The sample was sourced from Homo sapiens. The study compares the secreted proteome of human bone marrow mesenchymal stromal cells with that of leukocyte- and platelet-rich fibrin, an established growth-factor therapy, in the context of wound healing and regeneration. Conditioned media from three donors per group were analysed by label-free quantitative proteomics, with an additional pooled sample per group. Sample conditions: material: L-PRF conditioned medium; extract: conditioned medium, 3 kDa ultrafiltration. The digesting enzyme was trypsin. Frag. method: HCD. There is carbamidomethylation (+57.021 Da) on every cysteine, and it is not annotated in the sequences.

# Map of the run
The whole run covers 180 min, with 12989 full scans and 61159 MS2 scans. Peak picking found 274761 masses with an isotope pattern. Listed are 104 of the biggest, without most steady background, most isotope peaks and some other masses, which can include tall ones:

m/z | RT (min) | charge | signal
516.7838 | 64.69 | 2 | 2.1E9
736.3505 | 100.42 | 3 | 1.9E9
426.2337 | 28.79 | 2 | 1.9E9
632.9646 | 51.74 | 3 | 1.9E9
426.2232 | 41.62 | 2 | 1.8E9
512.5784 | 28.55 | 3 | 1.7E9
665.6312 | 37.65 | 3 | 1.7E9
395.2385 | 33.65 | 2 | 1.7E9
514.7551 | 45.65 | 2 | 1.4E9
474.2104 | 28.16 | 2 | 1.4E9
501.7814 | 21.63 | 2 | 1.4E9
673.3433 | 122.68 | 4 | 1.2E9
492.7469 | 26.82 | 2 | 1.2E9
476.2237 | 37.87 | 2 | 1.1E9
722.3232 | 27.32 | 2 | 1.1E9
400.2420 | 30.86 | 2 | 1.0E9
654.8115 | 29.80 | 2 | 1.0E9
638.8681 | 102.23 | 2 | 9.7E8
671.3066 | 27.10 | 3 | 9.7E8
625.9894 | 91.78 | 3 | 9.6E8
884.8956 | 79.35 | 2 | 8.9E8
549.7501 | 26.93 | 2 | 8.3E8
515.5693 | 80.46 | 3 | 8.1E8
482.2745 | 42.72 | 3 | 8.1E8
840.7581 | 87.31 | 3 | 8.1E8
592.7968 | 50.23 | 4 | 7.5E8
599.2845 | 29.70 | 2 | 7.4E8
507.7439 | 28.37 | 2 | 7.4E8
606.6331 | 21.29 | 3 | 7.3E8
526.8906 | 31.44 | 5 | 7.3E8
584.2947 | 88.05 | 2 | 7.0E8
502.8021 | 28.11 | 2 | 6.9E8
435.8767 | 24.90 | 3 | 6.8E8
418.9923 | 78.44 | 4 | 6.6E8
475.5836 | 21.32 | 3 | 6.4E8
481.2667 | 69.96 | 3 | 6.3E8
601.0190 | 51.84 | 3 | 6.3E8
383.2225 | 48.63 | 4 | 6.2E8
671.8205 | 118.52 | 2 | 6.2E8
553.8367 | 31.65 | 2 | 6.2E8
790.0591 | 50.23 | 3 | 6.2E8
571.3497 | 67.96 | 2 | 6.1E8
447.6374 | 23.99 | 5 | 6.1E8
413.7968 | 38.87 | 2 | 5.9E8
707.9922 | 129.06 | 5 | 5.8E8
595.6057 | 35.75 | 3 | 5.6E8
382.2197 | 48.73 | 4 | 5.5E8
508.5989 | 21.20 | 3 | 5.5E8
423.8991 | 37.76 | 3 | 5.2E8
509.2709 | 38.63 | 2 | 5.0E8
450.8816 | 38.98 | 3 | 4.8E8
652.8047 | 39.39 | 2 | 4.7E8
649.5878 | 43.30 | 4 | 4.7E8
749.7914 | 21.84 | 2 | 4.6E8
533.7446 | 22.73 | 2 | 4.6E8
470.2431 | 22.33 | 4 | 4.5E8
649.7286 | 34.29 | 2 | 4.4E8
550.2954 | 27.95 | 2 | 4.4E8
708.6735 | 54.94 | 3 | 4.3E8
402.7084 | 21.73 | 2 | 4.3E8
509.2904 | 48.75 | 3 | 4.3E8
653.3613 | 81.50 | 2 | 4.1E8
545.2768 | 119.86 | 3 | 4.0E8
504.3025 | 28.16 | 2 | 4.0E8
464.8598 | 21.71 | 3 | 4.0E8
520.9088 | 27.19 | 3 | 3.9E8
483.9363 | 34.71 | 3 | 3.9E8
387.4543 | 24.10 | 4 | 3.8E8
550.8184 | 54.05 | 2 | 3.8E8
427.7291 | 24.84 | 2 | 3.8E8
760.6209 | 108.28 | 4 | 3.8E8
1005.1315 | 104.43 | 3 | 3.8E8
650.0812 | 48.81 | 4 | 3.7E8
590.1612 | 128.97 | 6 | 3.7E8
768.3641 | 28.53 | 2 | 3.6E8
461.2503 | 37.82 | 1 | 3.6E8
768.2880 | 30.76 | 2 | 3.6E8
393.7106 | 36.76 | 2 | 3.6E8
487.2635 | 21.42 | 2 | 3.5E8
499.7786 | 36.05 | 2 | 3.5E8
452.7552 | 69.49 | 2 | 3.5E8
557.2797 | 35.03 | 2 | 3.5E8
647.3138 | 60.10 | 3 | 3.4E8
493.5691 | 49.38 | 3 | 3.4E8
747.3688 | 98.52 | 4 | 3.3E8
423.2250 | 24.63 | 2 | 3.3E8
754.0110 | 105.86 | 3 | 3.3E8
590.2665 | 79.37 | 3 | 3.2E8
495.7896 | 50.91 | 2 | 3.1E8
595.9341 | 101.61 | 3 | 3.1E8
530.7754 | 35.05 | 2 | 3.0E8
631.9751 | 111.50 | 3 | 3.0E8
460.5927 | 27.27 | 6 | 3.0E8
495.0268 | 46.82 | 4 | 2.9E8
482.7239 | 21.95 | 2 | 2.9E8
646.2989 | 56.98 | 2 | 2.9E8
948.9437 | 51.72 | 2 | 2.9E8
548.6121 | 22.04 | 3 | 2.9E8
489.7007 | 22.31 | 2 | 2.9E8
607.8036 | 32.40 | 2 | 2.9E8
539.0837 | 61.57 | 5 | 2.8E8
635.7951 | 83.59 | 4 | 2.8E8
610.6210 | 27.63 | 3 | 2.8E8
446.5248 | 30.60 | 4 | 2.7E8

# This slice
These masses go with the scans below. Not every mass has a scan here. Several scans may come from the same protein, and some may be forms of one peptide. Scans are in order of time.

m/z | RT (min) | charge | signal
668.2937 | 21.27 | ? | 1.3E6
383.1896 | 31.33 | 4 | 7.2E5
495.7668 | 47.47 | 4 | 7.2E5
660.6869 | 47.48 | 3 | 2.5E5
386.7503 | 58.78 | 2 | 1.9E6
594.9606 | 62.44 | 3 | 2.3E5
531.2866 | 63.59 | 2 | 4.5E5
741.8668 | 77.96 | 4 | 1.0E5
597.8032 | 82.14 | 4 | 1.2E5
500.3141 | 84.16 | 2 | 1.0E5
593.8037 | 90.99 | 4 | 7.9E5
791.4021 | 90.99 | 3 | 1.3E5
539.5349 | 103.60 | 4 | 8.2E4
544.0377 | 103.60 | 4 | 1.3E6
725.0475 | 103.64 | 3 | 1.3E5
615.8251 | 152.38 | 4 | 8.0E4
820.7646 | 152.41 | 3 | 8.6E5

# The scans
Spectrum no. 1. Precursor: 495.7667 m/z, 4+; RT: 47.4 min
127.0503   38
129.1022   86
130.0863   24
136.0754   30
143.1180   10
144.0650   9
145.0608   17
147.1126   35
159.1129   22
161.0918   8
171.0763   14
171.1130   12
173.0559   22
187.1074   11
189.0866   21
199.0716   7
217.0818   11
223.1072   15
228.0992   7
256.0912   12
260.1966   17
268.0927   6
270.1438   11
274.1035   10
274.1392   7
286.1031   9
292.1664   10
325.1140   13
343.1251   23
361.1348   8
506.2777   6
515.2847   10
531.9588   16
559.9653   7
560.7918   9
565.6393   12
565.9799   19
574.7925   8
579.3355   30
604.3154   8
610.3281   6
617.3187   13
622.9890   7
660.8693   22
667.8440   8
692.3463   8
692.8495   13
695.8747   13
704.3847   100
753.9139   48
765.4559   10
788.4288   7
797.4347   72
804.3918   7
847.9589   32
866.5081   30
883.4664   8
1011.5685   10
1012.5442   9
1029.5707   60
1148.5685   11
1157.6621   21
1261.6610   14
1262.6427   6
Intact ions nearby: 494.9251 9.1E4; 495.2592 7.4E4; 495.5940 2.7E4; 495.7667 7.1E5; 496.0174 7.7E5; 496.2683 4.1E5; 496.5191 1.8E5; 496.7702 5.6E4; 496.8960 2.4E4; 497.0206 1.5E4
Candidates, best first:
  IGDTSVSYKYTSRYVLK - 0.99
Peak annotations:
mz,ion
129.1022,y(1)-H2O
130.0863,y(1)-NH3
136.0754,Y immonium
143.1180,a(2)
145.0608,int GD-CO
147.1126,y(1)
159.1129,int SV-CO
161.0918,int TS-CO
171.0763,int TS-H2O
171.1130,b(2)
173.0559,int GD
187.1074,int SV
189.0866,int TS
199.0716,int DT-H2O
217.0818,int DT
256.0912,int GDT-H2O
260.1966,y(2)
274.1035,int GDT
274.1392,int SVS
292.1664,int YK
361.1348,int GDTS
506.2777,y(8)-H2O++
515.2847,y(8)++
531.9588,y(13)+++
565.6393,y(14)+++
579.3355,y(9)++
622.9890,y(16)+++
660.8693,y(10)++
695.8747,y(11)-NH3++
704.3847,y(11)++
753.9139,y(12)++
765.4559,y(6)
788.4288,y(13)-H2O++
797.4347,y(13)++
847.9589,y(14)++
866.5081,y(7)
1011.5685,y(8)-H2O
1012.5442,y(8)-NH3
1029.5707,y(8)
1157.6621,y(9)

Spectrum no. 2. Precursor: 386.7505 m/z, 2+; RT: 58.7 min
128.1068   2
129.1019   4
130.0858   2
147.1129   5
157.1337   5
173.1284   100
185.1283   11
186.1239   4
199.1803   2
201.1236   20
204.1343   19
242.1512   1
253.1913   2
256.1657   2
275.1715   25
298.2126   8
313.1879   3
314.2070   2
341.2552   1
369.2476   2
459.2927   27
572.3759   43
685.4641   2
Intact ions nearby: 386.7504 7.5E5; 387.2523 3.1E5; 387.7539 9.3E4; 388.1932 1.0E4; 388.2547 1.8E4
Candidates, best first:
  SLLALAGK - 0.99
Peak annotations:
mz,ion
129.1019,y(1)-H2O
130.0858,y(1)-NH3
147.1129,y(1)
157.1337,int LA-CO
173.1284,a(2)
185.1283,int LA
186.1239,y(2)-H2O
201.1236,b(2)
204.1343,y(2)
242.1512,int LAG
256.1657,int ALA
275.1715,y(3)
298.2126,int LLA
313.1879,int ALAG
314.2070,b(3)
369.2476,int LALA
459.2927,y(5)
572.3759,y(6)
685.4641,y(7)

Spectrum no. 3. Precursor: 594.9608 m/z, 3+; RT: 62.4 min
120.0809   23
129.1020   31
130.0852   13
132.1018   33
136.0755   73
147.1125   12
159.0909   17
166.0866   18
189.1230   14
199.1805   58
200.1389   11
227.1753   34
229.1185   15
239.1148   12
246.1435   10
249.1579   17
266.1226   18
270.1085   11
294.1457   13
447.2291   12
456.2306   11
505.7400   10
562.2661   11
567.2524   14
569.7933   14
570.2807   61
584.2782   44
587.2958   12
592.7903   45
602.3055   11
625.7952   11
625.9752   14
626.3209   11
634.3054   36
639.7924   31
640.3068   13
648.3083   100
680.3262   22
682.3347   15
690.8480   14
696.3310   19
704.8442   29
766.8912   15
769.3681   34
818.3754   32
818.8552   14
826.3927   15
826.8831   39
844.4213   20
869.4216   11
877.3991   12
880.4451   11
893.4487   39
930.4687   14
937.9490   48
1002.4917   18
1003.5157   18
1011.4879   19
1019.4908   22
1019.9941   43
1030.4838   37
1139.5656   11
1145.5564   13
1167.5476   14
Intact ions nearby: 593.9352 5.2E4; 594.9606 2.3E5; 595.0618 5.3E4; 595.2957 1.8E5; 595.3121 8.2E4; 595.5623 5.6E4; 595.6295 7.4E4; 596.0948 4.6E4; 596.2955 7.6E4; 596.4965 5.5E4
Candidates, best first:
  INRSMQNWHQLENL - 0.99
Peak annotations:
mz,ion
132.1018,y(1)
159.0909,W immonium
200.1389,a(2)
229.1185,y(2)-NH3
246.1435,y(2)
584.2782,b(9)++
602.3055,b(5)
639.7924,b(10)-NH3++
648.3083,b(10)++
696.3310,b(11)-NH3++
704.8442,b(11)++
769.3681,b(12)++
826.3927,b(13)++
826.8831,y(13)-NH3++
844.4213,b(7)
1002.4917,a(8)
1030.4838,b(8)
1167.5476,b(9)

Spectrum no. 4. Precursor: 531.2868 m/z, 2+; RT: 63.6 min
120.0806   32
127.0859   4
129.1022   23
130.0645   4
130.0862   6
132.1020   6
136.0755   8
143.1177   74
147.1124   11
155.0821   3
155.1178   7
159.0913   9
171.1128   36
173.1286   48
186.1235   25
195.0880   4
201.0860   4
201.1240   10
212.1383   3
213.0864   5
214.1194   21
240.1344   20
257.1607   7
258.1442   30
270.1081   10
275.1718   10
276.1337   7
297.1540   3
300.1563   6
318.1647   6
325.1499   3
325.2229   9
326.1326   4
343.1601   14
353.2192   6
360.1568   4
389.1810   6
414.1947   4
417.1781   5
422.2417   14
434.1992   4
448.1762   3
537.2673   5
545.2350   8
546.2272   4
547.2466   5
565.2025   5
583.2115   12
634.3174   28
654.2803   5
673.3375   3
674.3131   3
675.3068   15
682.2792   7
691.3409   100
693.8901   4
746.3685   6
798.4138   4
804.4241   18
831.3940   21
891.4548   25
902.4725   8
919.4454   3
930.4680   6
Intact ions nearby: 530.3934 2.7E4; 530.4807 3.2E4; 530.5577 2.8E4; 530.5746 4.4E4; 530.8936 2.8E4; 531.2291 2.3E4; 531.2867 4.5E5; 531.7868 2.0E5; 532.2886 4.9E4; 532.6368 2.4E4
Candidates, best first:
  GLSIGPDFQK - 0.99
Peak annotations:
mz,ion
120.0806,F immonium
127.0859,int GP-CO
129.1022,y(1)-H2O
130.0862,y(1)-NH3
143.1177,a(2)
147.1124,y(1)
155.0821,int GP
171.1128,b(2)
173.1286,int LS-CO
201.1240,int LS
213.0864,int PD
240.1344,b(3)-H2O
257.1607,y(2)-H2O
258.1442,b(3)
270.1081,int GPD
275.1718,y(2)
276.1337,int FQ
353.2192,b(4)-H2O
360.1568,int PDF
417.1781,int GPDF
422.2417,y(3)
537.2673,y(4)
634.3174,y(5)
673.3375,y(6)-H2O
674.3131,y(6)-NH3
691.3409,y(6)
804.4241,y(7)
891.4548,y(8)

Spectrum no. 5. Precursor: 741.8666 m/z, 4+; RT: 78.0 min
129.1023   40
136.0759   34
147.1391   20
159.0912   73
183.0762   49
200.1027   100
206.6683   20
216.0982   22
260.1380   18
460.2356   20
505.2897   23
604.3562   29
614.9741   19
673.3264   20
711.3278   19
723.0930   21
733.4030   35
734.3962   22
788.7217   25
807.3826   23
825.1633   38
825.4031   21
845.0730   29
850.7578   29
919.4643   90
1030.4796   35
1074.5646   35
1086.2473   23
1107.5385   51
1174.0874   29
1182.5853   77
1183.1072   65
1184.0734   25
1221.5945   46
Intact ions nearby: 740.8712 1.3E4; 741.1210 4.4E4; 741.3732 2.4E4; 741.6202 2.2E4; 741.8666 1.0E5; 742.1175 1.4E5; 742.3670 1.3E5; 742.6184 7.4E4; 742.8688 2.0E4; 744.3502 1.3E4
Candidates, best first:
  AQNTWGCGNSLRTALINSTGEEVAMRK - 0.90
Peak annotations:
mz,ion
129.1023,y(1)-H2O
159.0912,W immonium
183.0762,b(2)-NH3
200.1027,b(2)
216.0982,int NT
460.2356,y(8)++
505.2897,y(4)
604.3562,y(5)
733.4030,y(6)
788.7217,y(22)+++
807.3826,b(15)-NH3++
850.7578,y(23)+++
919.4643,y(8)
1107.5385,y(10)
1174.0874,y(22)-NH3++
1182.5853,y(22)++
1221.5945,y(11)

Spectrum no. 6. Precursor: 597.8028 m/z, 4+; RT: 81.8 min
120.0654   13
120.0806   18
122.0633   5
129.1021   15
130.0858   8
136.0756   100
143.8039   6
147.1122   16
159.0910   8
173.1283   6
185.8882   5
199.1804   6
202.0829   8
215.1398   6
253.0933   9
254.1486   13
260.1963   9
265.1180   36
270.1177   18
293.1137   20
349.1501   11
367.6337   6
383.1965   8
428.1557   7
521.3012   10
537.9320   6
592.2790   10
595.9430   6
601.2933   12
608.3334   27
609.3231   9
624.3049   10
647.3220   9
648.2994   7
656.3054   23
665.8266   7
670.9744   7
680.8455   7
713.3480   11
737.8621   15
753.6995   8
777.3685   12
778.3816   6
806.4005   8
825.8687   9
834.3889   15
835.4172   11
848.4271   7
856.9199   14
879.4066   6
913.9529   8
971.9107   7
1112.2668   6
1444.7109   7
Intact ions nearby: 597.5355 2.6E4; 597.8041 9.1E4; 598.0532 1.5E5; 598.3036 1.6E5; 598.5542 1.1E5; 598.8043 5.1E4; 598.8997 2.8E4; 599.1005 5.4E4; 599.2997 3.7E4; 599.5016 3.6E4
Candidates, best first:
  INRSM[Oxidation]QNWHQLENLSNFIK - 0.90
Peak annotations:
mz,ion
120.0806,F immonium
129.1021,y(1)-H2O
130.0858,y(1)-NH3
147.1122,y(1)
159.0910,W immonium
260.1963,y(2)
349.1501,int SNF
521.3012,y(4)
592.2790,b(9)++
608.3334,y(5)
656.3054,b(10)++
777.3685,b(12)++
825.8687,b(13)-NH3++
834.3889,b(13)++

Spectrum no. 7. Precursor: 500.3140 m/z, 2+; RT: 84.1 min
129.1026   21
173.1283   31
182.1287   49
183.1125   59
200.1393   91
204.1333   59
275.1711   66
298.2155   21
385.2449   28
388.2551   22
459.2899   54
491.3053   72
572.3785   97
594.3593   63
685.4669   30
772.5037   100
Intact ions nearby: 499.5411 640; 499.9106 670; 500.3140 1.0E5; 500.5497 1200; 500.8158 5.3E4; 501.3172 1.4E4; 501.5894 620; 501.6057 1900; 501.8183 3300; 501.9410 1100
Relative to scan 2, the neutral mass is about 227.13 Da heavier. The peaks in common include scan 2's y(2), y(3), y(5), y(6) and y(7).
Candidates, best first:
  QVSLLALAGK - 0.99
Peak annotations:
mz,ion
129.1026,y(1)-H2O
200.1393,a(2)
204.1333,y(2)
275.1711,y(3)
385.2449,int SLLA
388.2551,y(4)
459.2899,y(5)
491.3053,prec-H2O++
572.3785,y(6)
594.3593,b(6)-H2O
685.4669,y(7)
772.5037,y(8)

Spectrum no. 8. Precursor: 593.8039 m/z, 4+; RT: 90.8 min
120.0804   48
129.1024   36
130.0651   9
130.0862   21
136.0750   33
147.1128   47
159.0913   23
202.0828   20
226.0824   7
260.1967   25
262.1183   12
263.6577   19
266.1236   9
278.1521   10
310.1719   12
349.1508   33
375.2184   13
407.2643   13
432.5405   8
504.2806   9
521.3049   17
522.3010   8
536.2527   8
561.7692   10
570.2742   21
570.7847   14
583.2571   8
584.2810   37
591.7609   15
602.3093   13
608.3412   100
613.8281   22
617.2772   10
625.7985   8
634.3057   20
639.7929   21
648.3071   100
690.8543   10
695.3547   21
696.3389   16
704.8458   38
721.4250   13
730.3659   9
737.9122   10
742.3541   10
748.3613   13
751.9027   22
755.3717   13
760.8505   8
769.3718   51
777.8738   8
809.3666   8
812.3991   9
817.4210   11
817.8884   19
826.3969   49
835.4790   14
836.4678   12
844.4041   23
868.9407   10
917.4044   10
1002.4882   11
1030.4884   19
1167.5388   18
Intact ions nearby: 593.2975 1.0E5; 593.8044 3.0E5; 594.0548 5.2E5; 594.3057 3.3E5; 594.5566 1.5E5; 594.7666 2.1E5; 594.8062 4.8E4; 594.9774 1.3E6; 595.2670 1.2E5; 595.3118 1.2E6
Against scan 6, the neutral mass is about 16.00 Da lighter. Recurring here: scan 6's y(1), y(2), y(4) and y(5). Shifted by that mass, divided by the ion's charge: that scan's b(9)++ to 584.2810, b(10)++ to 648.3071, b(12)++ to 769.3718, b(13)++ to 826.3969.
Candidates, best first:
  INRSMQNWHQLENLSNFIK - 0.99
Peak annotations:
mz,ion
120.0804,F immonium
129.1024,y(1)-H2O
130.0862,y(1)-NH3
147.1128,y(1)
159.0913,W immonium
202.0828,int SN
260.1967,y(2)
262.1183,int NF
266.1236,int HQ
349.1508,int SNF
407.2643,y(3)
432.5405,b(10)+++
504.2806,y(4)-NH3
521.3049,y(4)
584.2810,b(9)++
602.3093,b(5)
608.3412,y(5)
639.7929,b(10)-NH3++
648.3071,b(10)++
696.3389,b(11)-NH3++
704.8458,b(11)++
721.4250,y(6)
730.3659,b(6)
760.8505,b(12)-NH3++
769.3718,b(12)++
817.8884,b(13)-NH3++
826.3969,b(13)++
835.4790,y(7)
844.4041,b(7)
1002.4882,a(8)
1030.4884,b(8)
1167.5388,b(9)

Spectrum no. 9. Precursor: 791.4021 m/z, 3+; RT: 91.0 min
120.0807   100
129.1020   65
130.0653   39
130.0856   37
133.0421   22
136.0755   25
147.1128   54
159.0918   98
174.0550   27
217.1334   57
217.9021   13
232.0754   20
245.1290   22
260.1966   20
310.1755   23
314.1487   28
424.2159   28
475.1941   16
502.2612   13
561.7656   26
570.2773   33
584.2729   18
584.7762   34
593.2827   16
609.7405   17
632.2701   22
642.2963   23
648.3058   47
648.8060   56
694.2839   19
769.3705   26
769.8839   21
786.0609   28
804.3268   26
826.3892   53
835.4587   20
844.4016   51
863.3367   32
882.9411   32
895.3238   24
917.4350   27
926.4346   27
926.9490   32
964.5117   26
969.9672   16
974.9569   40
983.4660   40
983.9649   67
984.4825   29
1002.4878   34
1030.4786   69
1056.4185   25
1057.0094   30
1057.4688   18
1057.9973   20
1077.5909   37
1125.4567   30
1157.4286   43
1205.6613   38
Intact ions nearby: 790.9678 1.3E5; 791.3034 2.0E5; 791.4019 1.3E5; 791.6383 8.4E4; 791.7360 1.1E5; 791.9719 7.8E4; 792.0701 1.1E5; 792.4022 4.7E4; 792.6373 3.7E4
The same neutral mass as scan 8, in a different charge state and at about the same time. Recurring here: scan 8's b(7), b(8), b(9)++, b(10)++, b(12)++, b(13)++, y(1) and y(2).
Candidates, best first:
  INRSMQNWHQLENLSNFIK - 0.99
Peak annotations:
mz,ion
120.0807,F immonium
129.1020,y(1)-H2O
130.0856,y(1)-NH3
147.1128,y(1)
159.0918,W immonium
260.1966,y(2)
584.2729,b(9)++
648.3058,b(10)++
648.8060,b(10)++ isotope
769.3705,b(12)++
826.3892,b(13)++
835.4587,y(7)
844.4016,b(7)
882.9411,b(14)++
917.4350,b(15)-H2O++
926.4346,b(15)++
964.5117,y(8)
974.9569,b(16)-NH3++
983.4660,b(16)++
983.9649,b(16)++ isotope
1002.4878,a(8)
1030.4786,b(8)
1057.0094,b(17)++
1077.5909,y(9)
1205.6613,y(10)

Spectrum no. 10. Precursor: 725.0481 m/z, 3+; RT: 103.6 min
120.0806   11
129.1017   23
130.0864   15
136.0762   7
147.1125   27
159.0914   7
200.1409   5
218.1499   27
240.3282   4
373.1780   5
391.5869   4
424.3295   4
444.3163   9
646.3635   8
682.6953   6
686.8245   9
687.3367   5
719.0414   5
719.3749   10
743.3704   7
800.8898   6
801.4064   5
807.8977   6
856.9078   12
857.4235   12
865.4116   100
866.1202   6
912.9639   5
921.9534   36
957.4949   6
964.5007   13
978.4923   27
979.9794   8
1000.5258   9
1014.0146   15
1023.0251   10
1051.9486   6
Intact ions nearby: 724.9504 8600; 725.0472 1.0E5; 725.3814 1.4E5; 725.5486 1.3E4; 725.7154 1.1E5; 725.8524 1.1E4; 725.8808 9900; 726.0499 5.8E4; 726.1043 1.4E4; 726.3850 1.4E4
Candidates, best first:
  ESRACLERIQELEDLLAK - 0.90
Peak annotations:
mz,ion
129.1017,y(1)-H2O
130.0864,y(1)-NH3
147.1125,y(1)
200.1409,y(2)-H2O
218.1499,y(2)
373.1780,b(3)
444.3163,y(4)
719.0414,prec-H2O+++
719.3749,prec-NH3+++
743.3704,b(12)++
807.8977,b(13)++
856.9078,b(14)-NH3++
865.4116,b(14)++
921.9534,b(15)++
978.4923,b(16)++
1014.0146,b(17)++

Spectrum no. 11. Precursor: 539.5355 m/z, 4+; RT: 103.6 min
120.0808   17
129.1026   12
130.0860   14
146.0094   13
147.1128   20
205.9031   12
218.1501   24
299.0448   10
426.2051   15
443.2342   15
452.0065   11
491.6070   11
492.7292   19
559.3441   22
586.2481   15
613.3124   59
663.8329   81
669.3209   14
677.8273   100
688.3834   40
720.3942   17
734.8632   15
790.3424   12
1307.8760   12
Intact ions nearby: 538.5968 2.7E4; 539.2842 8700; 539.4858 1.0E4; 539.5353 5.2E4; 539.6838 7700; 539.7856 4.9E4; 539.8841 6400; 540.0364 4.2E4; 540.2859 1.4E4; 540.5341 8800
Candidates, best first:
  [Glu->pyro-Glu]-ESRACLERIQELEDLLAK - 0.65
Peak annotations:
mz,ion
129.1026,y(1)-H2O
130.0860,y(1)-NH3
147.1128,y(1)
218.1501,y(2)
426.2051,b(4)
492.7292,b(8)++
559.3441,y(5)
586.2481,b(5)
613.3124,b(10)++
669.3209,b(11)-NH3++
677.8273,b(11)++
688.3834,y(6)
720.3942,y(12)-NH3++

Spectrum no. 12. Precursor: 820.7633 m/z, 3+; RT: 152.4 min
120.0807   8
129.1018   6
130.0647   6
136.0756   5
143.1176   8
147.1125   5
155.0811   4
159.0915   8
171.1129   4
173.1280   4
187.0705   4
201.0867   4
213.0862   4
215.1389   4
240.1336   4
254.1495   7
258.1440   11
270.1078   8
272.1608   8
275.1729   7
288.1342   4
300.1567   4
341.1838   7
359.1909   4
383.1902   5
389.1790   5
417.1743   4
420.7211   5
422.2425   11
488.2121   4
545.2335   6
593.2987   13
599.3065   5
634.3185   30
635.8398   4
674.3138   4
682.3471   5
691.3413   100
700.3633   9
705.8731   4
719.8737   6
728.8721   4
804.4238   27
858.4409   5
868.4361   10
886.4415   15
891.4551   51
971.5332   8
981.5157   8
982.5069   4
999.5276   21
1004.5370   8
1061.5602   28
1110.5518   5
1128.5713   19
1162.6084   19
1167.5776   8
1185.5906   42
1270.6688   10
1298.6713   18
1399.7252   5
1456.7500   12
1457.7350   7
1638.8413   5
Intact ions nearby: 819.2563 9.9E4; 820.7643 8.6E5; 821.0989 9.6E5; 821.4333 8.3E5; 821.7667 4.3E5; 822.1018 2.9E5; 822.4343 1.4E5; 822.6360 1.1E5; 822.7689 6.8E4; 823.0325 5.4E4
Against scan 4, the neutral mass is about 1398.71 Da heavier. Shared peaks include scan 4's y(1), y(2), y(3), y(5), y(6), y(7) and y(8).
Candidates, best first:
  EAELRTWIEGLTGLSIGPDFQK - 0.99
Peak annotations:
mz,ion
120.0807,F immonium
129.1018,y(1)-H2O
143.1176,int GL-CO
147.1125,y(1)
155.0811,int GP
159.0915,W immonium
171.1129,int GL
187.0705,int EG
201.0867,b(2)
213.0862,int PD
215.1389,int LT
254.1495,int GLT-H2O
258.1440,y(2)-NH3
270.1078,int GPD
272.1608,int GLT
275.1729,y(2)
288.1342,int TW
300.1567,b(5)++
359.1909,int TGLS
383.1902,int IGPD
417.1743,int GPDF
422.2425,y(3)
488.2121,int PDFQ
593.2987,b(10)++
599.3065,b(5)
634.3185,y(5)
674.3138,y(6)-NH3
682.3471,b(6)-H2O
691.3413,y(6)
700.3633,b(6)
719.8737,b(13)-H2O++
728.8721,b(13)++
804.4238,y(7)
858.4409,a(7)
868.4361,b(7)-H2O
886.4415,b(7)
891.4551,y(8)
971.5332,a(8)
981.5157,b(8)-H2O
982.5069,b(8)-NH3
999.5276,b(8)
1004.5370,y(9)
1061.5602,y(10)
1110.5518,b(9)-H2O
1128.5713,b(9)
1162.6084,y(11)
1167.5776,b(10)-H2O
1185.5906,b(10)
1270.6688,a(11)
1298.6713,b(11)
1399.7252,b(12)
1456.7500,b(13)
1638.8413,b(15)-H2O

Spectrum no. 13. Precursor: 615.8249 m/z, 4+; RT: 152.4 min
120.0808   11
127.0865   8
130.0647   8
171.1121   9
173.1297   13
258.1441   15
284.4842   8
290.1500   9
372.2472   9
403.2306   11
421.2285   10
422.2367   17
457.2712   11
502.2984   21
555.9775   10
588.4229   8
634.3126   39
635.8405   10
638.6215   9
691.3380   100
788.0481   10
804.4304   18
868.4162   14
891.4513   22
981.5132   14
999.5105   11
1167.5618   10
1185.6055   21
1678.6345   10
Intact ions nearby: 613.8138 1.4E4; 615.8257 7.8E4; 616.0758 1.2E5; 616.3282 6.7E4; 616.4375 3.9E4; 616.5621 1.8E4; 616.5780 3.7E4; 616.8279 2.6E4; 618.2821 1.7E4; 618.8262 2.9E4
The same neutral mass as scan 12, in a different charge state and at about the same time. Shared peaks include that scan's b(8), b(10), y(3), y(5), y(6), y(7) and y(8).
Candidates, best first:
  EAELRTWIEGLTGLSIGPDFQK - 0.90
Peak annotations:
mz,ion
120.0808,F immonium
171.1121,int GL
258.1441,y(2)-NH3
422.2367,y(3)
634.3126,y(5)
691.3380,y(6)
804.4304,y(7)
868.4162,b(7)-H2O
891.4513,y(8)
981.5132,b(8)-H2O
999.5105,b(8)
1167.5618,b(10)-H2O
1185.6055,b(10)

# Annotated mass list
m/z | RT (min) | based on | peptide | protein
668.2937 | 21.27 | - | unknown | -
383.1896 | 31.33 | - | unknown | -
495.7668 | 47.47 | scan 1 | IGDTSVSYKYTSRYVLK | LMNB1
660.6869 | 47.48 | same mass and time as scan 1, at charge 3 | IGDTSVSYKYTSRYVLK | LMNB1
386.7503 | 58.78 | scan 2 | SLLALAGK | CNN2
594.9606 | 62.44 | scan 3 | INRSMQNWHQLENL | CNN2
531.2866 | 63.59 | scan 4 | GLSIGPDFQK | CNN2
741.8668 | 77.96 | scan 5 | AQNTWGCGNSLRTALINSTGEEVAMRK | LMNA
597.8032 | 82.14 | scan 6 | INRSM[Oxidation]QNWHQLENLSNFIK | CNN2
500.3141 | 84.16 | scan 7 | QVSLLALAGK | CNN2
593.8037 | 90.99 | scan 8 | INRSMQNWHQLENLSNFIK | CNN2
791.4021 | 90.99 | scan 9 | INRSMQNWHQLENLSNFIK | CNN2
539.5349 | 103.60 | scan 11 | [Glu->pyro-Glu]-ESRACLERIQELEDLLAK (uncertain) | LMNB1, if the peptide is right
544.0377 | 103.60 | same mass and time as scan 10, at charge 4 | ESRACLERIQELEDLLAK | LMNB1
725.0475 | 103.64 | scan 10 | ESRACLERIQELEDLLAK | LMNB1
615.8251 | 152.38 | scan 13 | EAELRTWIEGLTGLSIGPDFQK | CNN2
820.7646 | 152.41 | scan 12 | EAELRTWIEGLTGLSIGPDFQK | CNN2

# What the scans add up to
- Scans 1 and 10: 2 peptides of Lamin-B1 (LMNB1, P20700). These scans cover residues 313-330 and 475-491 of its 586 residues. Scan 11 may belong here too.
- Scans 2, 3, 4, 6, 7, 8, 9, 12 and 13: 6 peptides of Calponin-2 (CNN2, Q99439). These scans cover residues 31-52, 75-93 and 121-130 of its 309 residues.